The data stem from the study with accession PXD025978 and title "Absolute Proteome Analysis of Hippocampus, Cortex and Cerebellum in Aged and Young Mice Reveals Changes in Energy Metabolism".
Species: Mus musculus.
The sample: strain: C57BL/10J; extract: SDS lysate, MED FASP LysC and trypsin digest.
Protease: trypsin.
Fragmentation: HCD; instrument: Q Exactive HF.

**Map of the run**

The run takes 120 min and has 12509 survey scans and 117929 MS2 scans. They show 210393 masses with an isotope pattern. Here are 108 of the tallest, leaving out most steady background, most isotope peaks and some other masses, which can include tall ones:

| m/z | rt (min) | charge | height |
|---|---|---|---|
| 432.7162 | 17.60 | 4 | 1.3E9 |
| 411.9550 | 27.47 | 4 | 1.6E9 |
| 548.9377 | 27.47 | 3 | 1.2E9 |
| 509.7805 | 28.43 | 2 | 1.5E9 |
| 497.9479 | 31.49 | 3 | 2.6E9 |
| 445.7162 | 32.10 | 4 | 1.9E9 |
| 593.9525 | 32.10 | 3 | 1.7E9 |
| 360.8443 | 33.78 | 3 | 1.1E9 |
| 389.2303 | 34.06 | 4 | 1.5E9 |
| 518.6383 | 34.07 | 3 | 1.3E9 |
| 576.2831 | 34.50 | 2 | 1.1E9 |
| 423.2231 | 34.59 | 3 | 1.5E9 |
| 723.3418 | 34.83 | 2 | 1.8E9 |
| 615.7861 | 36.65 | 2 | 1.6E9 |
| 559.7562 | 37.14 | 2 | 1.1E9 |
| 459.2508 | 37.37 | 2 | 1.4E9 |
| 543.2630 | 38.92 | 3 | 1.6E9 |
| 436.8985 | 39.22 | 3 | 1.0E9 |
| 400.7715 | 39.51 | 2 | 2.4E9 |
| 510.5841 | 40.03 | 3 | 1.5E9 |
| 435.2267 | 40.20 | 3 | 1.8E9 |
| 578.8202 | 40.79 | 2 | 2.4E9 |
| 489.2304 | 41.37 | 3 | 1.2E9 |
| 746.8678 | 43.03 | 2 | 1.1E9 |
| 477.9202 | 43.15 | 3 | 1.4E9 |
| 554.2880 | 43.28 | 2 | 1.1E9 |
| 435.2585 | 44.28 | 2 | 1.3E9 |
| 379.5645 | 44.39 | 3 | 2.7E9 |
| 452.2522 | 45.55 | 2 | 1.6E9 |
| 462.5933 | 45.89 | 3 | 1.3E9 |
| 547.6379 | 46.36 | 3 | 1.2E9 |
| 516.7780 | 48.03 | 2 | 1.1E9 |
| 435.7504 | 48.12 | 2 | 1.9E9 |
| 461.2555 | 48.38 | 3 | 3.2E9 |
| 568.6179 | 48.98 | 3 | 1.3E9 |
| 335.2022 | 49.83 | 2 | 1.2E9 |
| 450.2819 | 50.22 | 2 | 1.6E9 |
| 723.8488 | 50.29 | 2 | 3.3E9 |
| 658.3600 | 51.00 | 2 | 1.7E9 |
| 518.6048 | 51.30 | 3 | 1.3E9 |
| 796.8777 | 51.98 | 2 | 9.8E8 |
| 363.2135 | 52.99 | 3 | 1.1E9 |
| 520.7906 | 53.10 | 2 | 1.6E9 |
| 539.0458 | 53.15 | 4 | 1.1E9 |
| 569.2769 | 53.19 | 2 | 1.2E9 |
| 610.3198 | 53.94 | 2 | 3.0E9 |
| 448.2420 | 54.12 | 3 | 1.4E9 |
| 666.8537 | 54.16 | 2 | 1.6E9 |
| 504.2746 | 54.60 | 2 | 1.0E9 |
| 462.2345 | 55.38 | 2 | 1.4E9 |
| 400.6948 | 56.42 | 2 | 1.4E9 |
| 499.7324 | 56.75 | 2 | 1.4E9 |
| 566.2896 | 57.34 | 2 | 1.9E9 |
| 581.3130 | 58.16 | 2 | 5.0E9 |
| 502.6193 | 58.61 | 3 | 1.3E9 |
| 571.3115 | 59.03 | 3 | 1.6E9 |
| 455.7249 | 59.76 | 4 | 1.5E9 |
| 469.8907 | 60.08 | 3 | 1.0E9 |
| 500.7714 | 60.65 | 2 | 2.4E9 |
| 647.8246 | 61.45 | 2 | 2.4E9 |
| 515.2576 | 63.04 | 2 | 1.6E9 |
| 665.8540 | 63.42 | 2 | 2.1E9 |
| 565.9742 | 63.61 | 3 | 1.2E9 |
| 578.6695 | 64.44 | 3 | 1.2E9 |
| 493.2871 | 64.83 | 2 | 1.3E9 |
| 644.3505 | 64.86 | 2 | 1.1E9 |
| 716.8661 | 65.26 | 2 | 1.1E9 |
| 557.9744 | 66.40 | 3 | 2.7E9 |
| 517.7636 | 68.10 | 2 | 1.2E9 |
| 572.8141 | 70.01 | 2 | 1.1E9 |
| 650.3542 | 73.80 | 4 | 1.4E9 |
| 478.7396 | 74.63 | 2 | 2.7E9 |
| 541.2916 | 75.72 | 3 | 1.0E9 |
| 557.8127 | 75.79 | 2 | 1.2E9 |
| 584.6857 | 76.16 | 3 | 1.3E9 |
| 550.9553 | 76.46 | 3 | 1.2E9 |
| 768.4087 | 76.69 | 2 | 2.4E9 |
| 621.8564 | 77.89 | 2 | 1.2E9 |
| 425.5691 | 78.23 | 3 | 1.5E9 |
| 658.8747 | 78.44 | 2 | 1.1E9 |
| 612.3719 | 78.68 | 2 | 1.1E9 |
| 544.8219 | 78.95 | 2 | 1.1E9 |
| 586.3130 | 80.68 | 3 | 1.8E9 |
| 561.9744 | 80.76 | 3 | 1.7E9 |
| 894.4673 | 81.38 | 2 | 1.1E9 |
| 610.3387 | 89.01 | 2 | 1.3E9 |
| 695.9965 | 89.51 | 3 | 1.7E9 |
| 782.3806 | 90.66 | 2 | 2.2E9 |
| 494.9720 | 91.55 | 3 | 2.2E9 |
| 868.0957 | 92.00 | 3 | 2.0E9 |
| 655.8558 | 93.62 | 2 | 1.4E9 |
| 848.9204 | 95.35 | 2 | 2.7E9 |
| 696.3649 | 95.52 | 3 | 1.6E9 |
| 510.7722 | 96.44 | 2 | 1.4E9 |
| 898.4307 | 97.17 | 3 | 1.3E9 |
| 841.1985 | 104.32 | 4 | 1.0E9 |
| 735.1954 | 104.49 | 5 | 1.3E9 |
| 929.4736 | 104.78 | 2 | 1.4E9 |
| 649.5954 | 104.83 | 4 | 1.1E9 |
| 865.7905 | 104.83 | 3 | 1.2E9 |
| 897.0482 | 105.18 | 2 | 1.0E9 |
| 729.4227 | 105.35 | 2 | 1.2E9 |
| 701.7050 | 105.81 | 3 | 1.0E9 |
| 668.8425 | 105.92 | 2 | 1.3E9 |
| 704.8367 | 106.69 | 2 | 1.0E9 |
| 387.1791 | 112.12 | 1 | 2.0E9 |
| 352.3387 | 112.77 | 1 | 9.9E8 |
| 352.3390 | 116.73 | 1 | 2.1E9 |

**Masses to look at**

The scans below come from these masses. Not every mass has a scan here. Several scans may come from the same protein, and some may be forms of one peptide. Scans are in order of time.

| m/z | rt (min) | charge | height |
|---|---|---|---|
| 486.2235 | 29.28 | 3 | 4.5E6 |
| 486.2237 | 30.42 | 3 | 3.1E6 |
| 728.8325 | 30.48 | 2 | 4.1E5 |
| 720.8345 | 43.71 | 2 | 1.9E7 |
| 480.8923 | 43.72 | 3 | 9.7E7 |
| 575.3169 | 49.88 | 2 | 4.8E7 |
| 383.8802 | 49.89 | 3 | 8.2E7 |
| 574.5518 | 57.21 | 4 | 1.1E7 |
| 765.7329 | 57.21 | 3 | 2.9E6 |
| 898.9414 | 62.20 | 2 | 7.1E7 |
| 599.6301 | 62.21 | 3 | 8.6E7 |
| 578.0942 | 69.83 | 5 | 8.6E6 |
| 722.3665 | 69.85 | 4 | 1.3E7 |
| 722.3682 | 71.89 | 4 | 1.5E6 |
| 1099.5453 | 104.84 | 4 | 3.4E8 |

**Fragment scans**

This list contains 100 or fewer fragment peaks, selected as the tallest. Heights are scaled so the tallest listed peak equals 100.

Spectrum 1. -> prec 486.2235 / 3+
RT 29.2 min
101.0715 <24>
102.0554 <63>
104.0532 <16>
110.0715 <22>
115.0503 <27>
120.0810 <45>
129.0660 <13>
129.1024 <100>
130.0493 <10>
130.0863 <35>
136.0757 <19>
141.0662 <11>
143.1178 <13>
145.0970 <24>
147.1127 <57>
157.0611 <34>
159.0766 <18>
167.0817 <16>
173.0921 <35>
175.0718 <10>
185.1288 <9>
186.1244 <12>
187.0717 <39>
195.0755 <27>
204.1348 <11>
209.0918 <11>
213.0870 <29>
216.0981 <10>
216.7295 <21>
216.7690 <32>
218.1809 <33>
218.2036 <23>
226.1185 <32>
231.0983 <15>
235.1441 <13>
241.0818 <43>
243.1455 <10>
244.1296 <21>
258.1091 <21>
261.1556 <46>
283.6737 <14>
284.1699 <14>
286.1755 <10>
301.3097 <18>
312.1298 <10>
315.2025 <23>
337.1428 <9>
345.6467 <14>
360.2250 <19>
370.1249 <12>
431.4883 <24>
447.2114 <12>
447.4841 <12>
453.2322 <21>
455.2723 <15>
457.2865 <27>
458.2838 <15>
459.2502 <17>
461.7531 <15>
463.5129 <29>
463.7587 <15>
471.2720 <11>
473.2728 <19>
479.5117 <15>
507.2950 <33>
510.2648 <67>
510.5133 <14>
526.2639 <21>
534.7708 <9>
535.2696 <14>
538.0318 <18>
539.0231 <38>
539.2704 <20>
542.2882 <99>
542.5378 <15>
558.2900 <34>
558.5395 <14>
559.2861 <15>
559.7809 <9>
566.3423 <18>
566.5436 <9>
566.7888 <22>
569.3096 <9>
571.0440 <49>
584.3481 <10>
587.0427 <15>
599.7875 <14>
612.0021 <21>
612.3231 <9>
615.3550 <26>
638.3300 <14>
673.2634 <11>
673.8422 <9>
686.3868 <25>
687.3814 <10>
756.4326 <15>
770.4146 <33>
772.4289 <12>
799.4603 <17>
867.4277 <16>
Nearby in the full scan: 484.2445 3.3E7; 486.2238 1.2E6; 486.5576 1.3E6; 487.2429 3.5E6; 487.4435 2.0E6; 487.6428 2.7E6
Putative peptide: EEEM[+15.9949]RQMFVNK
Conf.: 95%
Marked peaks: 101.0715: imm. Q, 102.0554: a1, 104.0532: imm. M, 120.0810: imm. F, 129.1024: y1-H2O, 130.0863: y1-NH3, 147.1127: y1, 231.0983: a2, 241.0818: b2-H2O, 243.1455: y2-H2O, 244.1296: y2-NH3, 261.1556: y2, 360.2250: y3, 370.1249: b3-H2O, 453.2322: y7-NH3²⁺, 461.7531: y7²⁺, 507.2950: y4, 535.2696: y8²⁺, 599.7875: y9²⁺, 638.3300: y5, 673.2634: b5-H2O

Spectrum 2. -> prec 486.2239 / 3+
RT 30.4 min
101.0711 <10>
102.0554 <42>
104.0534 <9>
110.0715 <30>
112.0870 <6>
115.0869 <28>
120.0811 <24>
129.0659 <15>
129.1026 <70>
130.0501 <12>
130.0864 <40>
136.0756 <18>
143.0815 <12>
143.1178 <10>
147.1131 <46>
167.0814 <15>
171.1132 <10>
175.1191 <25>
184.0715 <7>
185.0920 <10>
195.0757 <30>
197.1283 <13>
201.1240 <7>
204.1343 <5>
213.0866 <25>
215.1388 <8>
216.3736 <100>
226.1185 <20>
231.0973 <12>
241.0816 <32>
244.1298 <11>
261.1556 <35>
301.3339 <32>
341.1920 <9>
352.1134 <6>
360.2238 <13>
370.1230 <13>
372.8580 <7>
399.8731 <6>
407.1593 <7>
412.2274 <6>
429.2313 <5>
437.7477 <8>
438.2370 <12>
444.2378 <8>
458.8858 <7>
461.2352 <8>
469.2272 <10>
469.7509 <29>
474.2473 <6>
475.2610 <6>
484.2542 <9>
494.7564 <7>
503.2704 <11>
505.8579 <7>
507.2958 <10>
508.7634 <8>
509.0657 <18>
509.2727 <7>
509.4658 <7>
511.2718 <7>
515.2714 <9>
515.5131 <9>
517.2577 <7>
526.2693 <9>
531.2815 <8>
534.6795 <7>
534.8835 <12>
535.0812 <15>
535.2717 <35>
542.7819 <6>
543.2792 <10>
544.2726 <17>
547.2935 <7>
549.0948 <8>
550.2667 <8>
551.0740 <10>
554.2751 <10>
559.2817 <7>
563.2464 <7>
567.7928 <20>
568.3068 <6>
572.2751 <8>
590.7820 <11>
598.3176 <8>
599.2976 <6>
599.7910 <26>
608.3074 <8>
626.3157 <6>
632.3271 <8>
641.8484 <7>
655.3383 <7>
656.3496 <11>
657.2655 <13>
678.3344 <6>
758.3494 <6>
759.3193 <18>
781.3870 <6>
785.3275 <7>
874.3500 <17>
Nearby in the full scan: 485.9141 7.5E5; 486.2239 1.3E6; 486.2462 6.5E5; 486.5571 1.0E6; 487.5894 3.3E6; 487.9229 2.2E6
Same precursor as scan 1. A modification may sit on another residue here, which would move the fragments between the two sites. Recurring here: scan 1's y1, y2, y3, y4, y8²⁺ and y9²⁺.
Putative peptide: EEEMRQM[+15.9949]FVNK
Conf.: 98%
Marked peaks: 101.0711: imm. Q, 102.0554: a1, 104.0534: imm. M, 112.0870: imm. R-NH3, 120.0811: imm. F, 129.1026: y1-H2O, 130.0864: y1-NH3, 147.1131: y1, 231.0973: a2, 241.0816: b2-H2O, 244.1298: y2-NH3, 261.1556: y2, 360.2238: y3, 370.1230: b3-H2O, 437.7477: y7-CH4SO²⁺, 461.2352: y7-NH3²⁺, 469.7509: y7²⁺, 503.2704: y8-CH4SO²⁺, 507.2958: y4, 535.2717: y8²⁺, 563.2464: internal MRQM[+15.9949], 567.7928: y9-CH4SO²⁺, 590.7820: y9-H2O²⁺, 599.7910: y9²⁺, 657.2655: b5-H2O, 785.3275: b6-H2O

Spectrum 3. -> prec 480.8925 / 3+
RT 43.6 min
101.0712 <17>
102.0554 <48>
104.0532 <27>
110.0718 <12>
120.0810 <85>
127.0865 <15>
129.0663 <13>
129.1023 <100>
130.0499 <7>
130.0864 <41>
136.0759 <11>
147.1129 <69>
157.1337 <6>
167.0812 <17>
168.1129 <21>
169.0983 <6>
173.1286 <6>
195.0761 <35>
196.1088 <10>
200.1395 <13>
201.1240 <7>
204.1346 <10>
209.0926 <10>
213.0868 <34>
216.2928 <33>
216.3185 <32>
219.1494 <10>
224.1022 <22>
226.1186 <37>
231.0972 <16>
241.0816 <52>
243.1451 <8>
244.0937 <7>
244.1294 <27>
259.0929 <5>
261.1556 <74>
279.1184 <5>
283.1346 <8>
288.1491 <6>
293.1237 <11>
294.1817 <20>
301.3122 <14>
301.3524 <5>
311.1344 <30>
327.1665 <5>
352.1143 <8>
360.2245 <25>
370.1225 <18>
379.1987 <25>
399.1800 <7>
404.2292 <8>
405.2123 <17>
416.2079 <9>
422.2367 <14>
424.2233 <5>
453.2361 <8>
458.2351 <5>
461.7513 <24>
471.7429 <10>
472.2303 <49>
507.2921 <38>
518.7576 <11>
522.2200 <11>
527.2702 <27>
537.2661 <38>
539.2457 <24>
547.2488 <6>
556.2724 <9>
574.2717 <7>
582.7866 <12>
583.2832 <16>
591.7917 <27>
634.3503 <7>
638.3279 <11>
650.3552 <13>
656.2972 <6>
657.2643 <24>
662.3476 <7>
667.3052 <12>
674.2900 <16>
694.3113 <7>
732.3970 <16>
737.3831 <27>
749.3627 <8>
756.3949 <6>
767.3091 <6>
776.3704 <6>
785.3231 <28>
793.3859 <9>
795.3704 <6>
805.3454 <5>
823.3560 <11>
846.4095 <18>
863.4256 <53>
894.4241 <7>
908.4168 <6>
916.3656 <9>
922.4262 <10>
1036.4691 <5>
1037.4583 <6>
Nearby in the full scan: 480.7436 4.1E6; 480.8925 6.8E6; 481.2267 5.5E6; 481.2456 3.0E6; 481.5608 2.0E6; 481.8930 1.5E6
Relative to scan 1, this peptide measures about 15.99 Da lighter. Recurring here: that scan's y1, y2, y3, y4, y5 and y7²⁺. Shifted by that mass, divided by the ion's charge: scan 1's y8²⁺ to 527.2702, y9²⁺ to 591.7917.
Putative peptide: EEEMRQMFVNK
Conf.: 99%
Marked peaks: 101.0712: imm. Q, 102.0554: a1, 104.0532: imm. M, 120.0810: imm. F, 129.1023: y1-H2O, 130.0864: y1-NH3, 147.1129: y1, 231.0972: a2, 241.0816: b2-H2O, 243.1451: y2-H2O, 244.1294: y2-NH3, 259.0929: b2, 261.1556: y2, 360.2245: y3, 370.1225: b3-H2O, 416.2079: internal MRQ, 453.2361: y7-NH3²⁺, 461.7513: y7²⁺, 507.2921: y4, 518.7576: y8-NH3²⁺, 527.2702: y8²⁺, 547.2488: internal MRQM, 582.7866: y9-H2O²⁺, 583.2832: y9-NH3²⁺, 591.7917: y9²⁺, 638.3279: y5, 657.2643: b5-H2O, 749.3627: y6-NH3, 785.3231: b6-H2O, 916.3656: b7-H2O

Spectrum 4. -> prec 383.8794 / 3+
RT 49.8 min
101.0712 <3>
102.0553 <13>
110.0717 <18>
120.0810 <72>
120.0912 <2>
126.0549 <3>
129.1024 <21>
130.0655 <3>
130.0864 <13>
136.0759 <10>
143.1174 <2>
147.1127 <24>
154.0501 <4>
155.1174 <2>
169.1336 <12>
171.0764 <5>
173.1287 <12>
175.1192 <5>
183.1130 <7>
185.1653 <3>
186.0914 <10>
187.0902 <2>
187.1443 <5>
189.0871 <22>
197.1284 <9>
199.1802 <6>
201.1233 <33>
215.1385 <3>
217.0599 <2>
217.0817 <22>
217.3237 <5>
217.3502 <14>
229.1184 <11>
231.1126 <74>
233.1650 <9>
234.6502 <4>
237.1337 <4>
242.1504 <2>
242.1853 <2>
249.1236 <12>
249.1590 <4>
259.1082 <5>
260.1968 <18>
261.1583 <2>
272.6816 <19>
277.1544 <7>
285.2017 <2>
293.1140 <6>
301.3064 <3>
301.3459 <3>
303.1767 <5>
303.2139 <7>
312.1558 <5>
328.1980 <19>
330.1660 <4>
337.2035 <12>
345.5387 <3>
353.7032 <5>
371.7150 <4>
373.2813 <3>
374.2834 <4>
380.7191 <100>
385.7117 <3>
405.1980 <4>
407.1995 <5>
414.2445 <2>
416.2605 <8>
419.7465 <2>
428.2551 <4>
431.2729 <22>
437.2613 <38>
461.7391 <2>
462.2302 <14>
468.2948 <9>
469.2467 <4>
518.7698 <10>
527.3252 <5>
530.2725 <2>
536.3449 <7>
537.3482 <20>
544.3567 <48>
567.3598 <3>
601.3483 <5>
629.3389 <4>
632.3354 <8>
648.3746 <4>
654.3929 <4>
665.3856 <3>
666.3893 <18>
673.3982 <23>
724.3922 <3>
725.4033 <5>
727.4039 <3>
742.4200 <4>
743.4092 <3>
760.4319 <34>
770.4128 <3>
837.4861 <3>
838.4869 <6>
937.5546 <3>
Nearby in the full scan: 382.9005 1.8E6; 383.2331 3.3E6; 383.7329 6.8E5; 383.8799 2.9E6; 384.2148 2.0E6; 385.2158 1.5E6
Putative peptide: EFLSELQRK
Conf.: 99%
Marked peaks: 101.0712: imm. Q, 102.0553: a1, 120.0810: imm. F, 129.1024: y1-H2O, 130.0864: y1-NH3, 147.1127: y1, 173.1287: internal LS-CO, 183.1130: internal LS-H2O, 189.0871: internal SE-CO, 201.1233: internal LS, 217.0817: internal SE, 233.1650: internal FL-CO, 242.1504: internal LQ, 249.1236: a2, 259.1082: b2-H2O, 261.1583: internal FL, 272.6816: y4²⁺, 285.2017: y2-H2O, 303.2139: y2, 312.1558: internal LSE-H2O, 328.1980: y5-H2O²⁺, 330.1660: internal LSE, 337.2035: y5²⁺, 371.7150: y6-H2O²⁺, 380.7191: y6²⁺, 414.2445: y3-NH3, 428.2551: y7-H2O²⁺, 431.2729: y3, 437.2613: y7²⁺, 527.3252: y4-NH3, 544.3567: y4, 673.3982: y5, 742.4200: y6-H2O, 743.4092: y6-NH3, 760.4319: y6

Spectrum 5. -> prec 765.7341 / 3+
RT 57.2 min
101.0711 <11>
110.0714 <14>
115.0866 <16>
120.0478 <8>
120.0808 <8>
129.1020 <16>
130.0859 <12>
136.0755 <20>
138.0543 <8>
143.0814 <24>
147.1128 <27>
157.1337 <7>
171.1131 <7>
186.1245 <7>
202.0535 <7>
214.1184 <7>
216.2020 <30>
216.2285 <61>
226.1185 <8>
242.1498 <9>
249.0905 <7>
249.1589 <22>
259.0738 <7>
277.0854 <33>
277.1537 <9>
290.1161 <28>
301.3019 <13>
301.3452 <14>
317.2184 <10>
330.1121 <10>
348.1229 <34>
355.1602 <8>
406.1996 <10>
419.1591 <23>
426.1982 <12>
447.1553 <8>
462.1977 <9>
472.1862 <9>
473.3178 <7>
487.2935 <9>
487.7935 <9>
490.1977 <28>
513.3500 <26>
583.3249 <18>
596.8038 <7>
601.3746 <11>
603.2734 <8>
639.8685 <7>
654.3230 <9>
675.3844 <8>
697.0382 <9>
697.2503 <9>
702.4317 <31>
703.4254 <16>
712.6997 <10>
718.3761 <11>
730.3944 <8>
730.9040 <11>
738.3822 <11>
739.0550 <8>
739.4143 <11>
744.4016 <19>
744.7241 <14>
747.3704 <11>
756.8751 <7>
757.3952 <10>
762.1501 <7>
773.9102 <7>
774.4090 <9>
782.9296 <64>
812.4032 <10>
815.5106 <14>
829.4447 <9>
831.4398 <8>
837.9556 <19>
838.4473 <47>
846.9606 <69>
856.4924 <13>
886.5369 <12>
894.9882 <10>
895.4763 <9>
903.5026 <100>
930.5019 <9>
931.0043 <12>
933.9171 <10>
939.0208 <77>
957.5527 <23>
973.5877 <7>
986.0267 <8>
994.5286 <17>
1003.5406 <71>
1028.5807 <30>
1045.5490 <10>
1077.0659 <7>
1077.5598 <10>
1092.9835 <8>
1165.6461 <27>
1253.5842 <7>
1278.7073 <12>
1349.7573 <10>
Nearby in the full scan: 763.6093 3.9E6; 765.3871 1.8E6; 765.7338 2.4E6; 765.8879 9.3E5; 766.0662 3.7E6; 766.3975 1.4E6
Putative peptide: AAM[+15.9949]EALQSQALHATSQQPLRK
Conf.: 99%
Marked peaks: 101.0711: imm. Q, 110.0714: imm. H, 115.0866: a2, 129.1020: y1-H2O, 130.0859: y1-NH3, 143.0814: b2, 147.1128: y1, 226.1185: b3-CH4SO, 242.1498: internal LQ, 249.0905: internal M[+15.9949]E-CO, 259.0738: internal M[+15.9949]E-H2O, 277.0854: internal M[+15.9949]E, 290.1161: b3, 330.1121: internal AM[+15.9949]E-H2O, 348.1229: internal AM[+15.9949]E, 355.1602: b4-CH4SO, 419.1591: b4, 426.1982: b5-CH4SO, 462.1977: a5, 472.1862: b5-H2O, 490.1977: b5, 513.3500: y4, 583.3249: y10²⁺, 603.2734: b6, 639.8685: y11²⁺, 675.3844: y12²⁺, 718.3761: y19³⁺, 730.9040: y13-NH3²⁺, 739.4143: y13²⁺, 744.4016: prec-CH4SO³⁺, 782.9296: y14²⁺, 837.9556: y15-H2O²⁺, 838.4473: y15-NH3²⁺, 846.9606: y15²⁺, 856.4924: y7, 894.9882: y16-NH3²⁺, 903.5026: y16²⁺, 930.5019: y17-NH3²⁺, 931.0043: y17-NH3²⁺ M+1, 939.0208: y17²⁺, 957.5527: y8, 994.5286: y18-H2O²⁺, 1003.5406: y18²⁺, 1028.5807: y9, 1077.0659: y19²⁺, 1077.5598: y19²⁺ M+1, 1165.6461: y10, 1349.7573: y12

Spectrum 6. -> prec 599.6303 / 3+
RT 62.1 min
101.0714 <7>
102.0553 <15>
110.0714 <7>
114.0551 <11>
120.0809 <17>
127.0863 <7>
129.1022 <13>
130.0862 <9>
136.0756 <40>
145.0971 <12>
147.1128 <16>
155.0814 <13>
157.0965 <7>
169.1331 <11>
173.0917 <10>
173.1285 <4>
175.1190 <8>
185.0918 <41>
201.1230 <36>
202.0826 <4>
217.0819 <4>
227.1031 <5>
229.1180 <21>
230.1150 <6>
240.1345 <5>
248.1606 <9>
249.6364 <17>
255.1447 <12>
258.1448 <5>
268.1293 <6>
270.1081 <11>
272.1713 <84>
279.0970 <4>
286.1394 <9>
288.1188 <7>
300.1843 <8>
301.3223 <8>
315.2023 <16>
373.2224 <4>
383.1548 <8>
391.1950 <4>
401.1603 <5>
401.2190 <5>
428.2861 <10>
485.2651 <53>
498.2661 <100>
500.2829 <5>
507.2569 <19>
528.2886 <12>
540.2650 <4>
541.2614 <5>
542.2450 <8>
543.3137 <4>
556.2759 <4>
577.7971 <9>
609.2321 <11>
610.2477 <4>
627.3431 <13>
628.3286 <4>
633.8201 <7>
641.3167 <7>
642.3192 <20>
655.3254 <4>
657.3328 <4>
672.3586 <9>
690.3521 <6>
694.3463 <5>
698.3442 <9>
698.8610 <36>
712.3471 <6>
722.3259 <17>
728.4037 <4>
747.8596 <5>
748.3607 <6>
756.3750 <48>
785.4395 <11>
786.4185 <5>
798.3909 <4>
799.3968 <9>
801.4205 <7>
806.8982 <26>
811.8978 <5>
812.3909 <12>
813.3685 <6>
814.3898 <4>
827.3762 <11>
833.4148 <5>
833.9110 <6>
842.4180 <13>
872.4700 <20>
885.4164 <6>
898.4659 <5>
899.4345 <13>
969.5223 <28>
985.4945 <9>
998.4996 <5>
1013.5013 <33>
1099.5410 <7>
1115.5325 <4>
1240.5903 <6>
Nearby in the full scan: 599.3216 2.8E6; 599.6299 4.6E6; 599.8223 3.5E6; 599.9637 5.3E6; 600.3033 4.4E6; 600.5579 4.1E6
Putative peptide: [+42.0106]-AATDLERVSNAEPEPR
Conf.: 99%
Marked peaks: 102.0553: imm. E, 114.0551: b1, 145.0971: internal AT-CO, 155.0814: internal AT-H2O, 157.0965: a2, 173.0917: internal AT, 175.1190: y1, 185.0918: b2, 201.1230: internal DL-CO, 202.0826: internal SN, 217.0819: internal TD, 227.1031: internal EP, 229.1180: internal DL, 249.6364: y4²⁺, 255.1447: y2-NH3, 258.1448: a3, 268.1293: b3-H2O, 270.1081: internal ATD-H2O, 272.1713: y2, 286.1394: b3, 288.1188: internal ATD, 383.1548: b4-H2O, 391.1950: b7-H2O²⁺, 401.1603: b4, 401.2190: y3, 498.2661: y4, 541.2614: b10-H2O²⁺, 577.7971: y10²⁺, 642.3192: y11²⁺, 690.3521: y12-NH3²⁺, 698.3442: y6, 698.8610: y12²⁺, 747.8596: y13-NH3²⁺, 748.3607: y13-NH3²⁺ M+1, 756.3750: y13²⁺, 798.3909: y14-NH3²⁺, 799.3968: b7, 806.8982: y14²⁺, 812.3909: y7, 833.4148: y15-H2O²⁺, 833.9110: y15-NH3²⁺, 842.4180: y15²⁺, 898.4659: b8, 985.4945: b9, 998.4996: y9, 1099.5410: b10

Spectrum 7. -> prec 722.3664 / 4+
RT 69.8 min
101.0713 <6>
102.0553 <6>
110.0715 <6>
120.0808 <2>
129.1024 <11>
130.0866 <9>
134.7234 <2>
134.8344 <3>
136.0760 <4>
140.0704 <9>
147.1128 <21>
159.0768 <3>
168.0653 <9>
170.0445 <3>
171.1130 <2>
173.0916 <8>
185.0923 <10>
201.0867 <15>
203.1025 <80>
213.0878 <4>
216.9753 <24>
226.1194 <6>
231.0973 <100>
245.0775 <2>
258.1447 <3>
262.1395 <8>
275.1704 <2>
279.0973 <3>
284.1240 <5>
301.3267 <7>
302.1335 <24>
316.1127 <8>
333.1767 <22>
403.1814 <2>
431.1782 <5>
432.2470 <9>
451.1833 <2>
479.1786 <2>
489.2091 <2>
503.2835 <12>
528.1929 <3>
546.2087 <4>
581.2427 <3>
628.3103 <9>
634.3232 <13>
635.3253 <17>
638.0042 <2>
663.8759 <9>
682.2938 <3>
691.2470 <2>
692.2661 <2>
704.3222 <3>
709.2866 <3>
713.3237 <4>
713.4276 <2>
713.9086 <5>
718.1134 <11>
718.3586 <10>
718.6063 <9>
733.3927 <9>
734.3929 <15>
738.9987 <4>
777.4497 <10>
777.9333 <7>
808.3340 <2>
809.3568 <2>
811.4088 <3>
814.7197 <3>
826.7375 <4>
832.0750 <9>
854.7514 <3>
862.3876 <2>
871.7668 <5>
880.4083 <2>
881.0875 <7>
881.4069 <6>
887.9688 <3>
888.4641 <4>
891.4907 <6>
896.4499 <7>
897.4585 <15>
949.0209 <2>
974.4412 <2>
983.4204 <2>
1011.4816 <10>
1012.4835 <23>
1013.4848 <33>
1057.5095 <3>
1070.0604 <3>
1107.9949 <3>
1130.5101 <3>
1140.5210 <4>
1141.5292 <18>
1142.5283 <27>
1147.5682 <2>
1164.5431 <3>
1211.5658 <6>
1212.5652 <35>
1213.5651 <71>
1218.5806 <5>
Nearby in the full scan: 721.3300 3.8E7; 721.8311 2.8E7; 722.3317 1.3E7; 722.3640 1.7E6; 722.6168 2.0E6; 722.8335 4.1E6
Putative peptide: LVRARQYPWGVVQVENENHCDFVK
Conf.: 90%
Marked peaks: 101.0713: imm. Q, 102.0553: imm. E, 110.0715: imm. H, 120.0808: imm. F, 129.1024: y1-H2O, 130.0866: y1-NH3, 136.0760: imm. Y, 147.1128: y1, 663.8759: b11²⁺, 718.1134: prec-NH3⁴⁺, 718.3586: prec-NH3⁴⁺ M+1, 718.6063: prec-NH3⁴⁺ M+2, 832.0750: b21³⁺, 862.3876: y7, 881.0875: b22³⁺, 891.4907: b15²⁺, 1070.0604: b18²⁺
Apparently also in the isolation window: TEAEDYVMAVADK/2 at m/z 721.33, with 231.0973: b2, 262.1395: y2, 302.1335: b3, 333.1767: y3, 431.1782: b4, 432.2470: y4, 503.2835: y5, 546.2087: b5, 634.3232: y6, 733.3927: y7, 808.3340: b7, 896.4499: y8, 1011.4816: y9, 1140.5210: y10, 1211.5658: y11

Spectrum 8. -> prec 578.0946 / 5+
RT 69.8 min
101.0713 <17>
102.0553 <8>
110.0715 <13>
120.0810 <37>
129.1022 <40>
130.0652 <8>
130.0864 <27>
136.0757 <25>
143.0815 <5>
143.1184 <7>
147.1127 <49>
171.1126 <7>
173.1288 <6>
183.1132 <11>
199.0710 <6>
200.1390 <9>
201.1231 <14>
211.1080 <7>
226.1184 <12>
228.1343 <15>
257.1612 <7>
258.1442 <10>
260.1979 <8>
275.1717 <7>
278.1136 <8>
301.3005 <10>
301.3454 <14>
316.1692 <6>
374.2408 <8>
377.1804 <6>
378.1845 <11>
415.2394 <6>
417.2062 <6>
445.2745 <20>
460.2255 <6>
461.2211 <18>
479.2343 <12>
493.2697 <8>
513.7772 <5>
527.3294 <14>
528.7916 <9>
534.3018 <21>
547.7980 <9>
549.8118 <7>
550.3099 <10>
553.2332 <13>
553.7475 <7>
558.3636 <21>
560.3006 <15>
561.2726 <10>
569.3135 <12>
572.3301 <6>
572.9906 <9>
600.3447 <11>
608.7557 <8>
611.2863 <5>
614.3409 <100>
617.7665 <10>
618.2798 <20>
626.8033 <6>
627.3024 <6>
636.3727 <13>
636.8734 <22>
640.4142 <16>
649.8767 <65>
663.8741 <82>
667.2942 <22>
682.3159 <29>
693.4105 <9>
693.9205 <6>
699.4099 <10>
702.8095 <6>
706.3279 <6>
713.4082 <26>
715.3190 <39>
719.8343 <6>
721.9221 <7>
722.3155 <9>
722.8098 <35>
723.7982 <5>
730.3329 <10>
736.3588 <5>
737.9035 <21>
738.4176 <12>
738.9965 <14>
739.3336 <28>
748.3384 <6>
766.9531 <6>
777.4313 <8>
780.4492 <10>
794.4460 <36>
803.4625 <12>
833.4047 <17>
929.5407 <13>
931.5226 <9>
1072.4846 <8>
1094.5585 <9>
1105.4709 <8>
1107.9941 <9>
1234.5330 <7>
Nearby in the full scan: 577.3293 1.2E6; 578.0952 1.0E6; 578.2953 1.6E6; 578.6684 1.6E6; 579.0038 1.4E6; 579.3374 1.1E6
Putative peptide: LVRARQYPWGVVQVENENHCDFVK
Conf.: 90%
Marked peaks: 101.0713: imm. Q, 102.0553: imm. E, 110.0715: imm. H, 120.0810: imm. F, 129.1022: y1-H2O, 130.0864: y1-NH3, 136.0757: imm. Y, 147.1127: y1, 553.2332: y9²⁺, 608.7557: y10-H2O²⁺, 611.2863: y5, 614.3409: b10²⁺, 617.7665: y10²⁺, 663.8741: b11²⁺, 667.2942: y11²⁺, 713.4082: b12²⁺, 722.3155: y12-H2O²⁺, 722.8098: y12-NH3²⁺, 730.3329: y6-H2O, 748.3384: y6, 777.4313: b13²⁺, 1105.4709: y9

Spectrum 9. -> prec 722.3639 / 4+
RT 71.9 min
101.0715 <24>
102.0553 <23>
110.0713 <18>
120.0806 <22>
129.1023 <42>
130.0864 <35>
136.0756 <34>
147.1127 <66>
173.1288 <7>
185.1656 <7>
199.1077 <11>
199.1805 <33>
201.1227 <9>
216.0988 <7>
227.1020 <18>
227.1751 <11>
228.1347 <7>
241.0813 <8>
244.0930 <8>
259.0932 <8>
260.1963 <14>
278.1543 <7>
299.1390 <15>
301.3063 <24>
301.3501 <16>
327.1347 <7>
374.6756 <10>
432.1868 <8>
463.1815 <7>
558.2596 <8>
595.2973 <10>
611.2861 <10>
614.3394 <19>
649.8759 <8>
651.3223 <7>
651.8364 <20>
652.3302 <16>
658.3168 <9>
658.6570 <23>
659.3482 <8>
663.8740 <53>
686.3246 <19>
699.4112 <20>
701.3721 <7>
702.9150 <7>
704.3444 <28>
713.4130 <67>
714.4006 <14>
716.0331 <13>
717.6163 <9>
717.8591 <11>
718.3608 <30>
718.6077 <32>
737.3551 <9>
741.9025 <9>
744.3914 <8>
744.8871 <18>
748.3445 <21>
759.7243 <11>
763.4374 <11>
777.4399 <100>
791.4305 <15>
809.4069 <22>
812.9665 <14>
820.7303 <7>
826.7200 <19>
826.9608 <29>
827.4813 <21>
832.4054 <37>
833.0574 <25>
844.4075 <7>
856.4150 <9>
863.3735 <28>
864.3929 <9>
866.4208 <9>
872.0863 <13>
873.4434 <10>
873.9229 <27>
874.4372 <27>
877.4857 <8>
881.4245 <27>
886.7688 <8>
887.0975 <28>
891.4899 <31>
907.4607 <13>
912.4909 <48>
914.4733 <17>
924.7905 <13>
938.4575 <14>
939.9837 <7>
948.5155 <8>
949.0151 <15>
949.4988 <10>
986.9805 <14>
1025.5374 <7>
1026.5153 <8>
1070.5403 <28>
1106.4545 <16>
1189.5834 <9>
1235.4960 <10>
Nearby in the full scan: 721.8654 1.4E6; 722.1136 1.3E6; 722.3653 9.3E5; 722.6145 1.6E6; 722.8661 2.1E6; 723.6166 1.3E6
Same precursor as scan 7, but 2 min later. The peaks in common include scan 7's b11²⁺, b15²⁺ and y1.
Putative peptide: LVRARQYPWGVVQVENENHCDFVK
Conf.: 90%
Marked peaks: 101.0715: imm. Q, 102.0553: imm. E, 110.0713: imm. H, 120.0806: imm. F, 129.1023: y1-H2O, 130.0864: y1-NH3, 136.0756: imm. Y, 147.1127: y1, 185.1656: a2, 374.6756: y6²⁺, 611.2861: y5, 614.3394: b10²⁺, 663.8740: b11²⁺, 713.4130: b12²⁺, 717.8591: prec-H2O⁴⁺, 748.3445: y6, 777.4399: b13²⁺, 891.4899: b15²⁺, 948.5155: b16²⁺, 949.0151: b16²⁺ M+1

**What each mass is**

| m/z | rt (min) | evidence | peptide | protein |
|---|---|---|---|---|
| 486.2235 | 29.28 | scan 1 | EEEM[+15.9949]RQMFVNK | Septin8 |
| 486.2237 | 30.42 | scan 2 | EEEMRQM[+15.9949]FVNK | Septin8 |
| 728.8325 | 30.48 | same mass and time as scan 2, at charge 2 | EEEMRQM[+15.9949]FVNK | Septin8 |
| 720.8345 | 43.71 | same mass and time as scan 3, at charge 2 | EEEMRQMFVNK | Septin8 |
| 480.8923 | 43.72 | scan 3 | EEEMRQMFVNK | Septin8 |
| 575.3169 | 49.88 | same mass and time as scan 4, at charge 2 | EFLSELQRK | Septin8 |
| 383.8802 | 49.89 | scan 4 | EFLSELQRK | Septin8 |
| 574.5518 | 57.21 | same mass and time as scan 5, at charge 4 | AAM[+15.9949]EALQSQALHATSQQPLRK | Septin8 |
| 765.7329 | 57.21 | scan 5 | AAM[+15.9949]EALQSQALHATSQQPLRK | Septin8 |
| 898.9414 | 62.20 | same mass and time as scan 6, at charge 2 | [+42.0106]-AATDLERVSNAEPEPR | Septin8 |
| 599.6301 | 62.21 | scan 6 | [+42.0106]-AATDLERVSNAEPEPR | Septin8 |
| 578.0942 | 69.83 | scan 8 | LVRARQYPWGVVQVENENHCDFVK | Septin8 |
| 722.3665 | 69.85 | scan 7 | LVRARQYPWGVVQVENENHCDFVK | Septin8 |
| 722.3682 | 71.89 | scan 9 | LVRARQYPWGVVQVENENHCDFVK | Septin8 |
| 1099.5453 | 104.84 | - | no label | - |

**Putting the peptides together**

- Scans 1, 2, 3, 4, 5, 6, 7, 8 and 9: 5 peptides of Septin-8 (Septin8, Q8CHH9). These scans cover residues 2-17, 252-275, 332-351 and 403-423 of its 429 residues.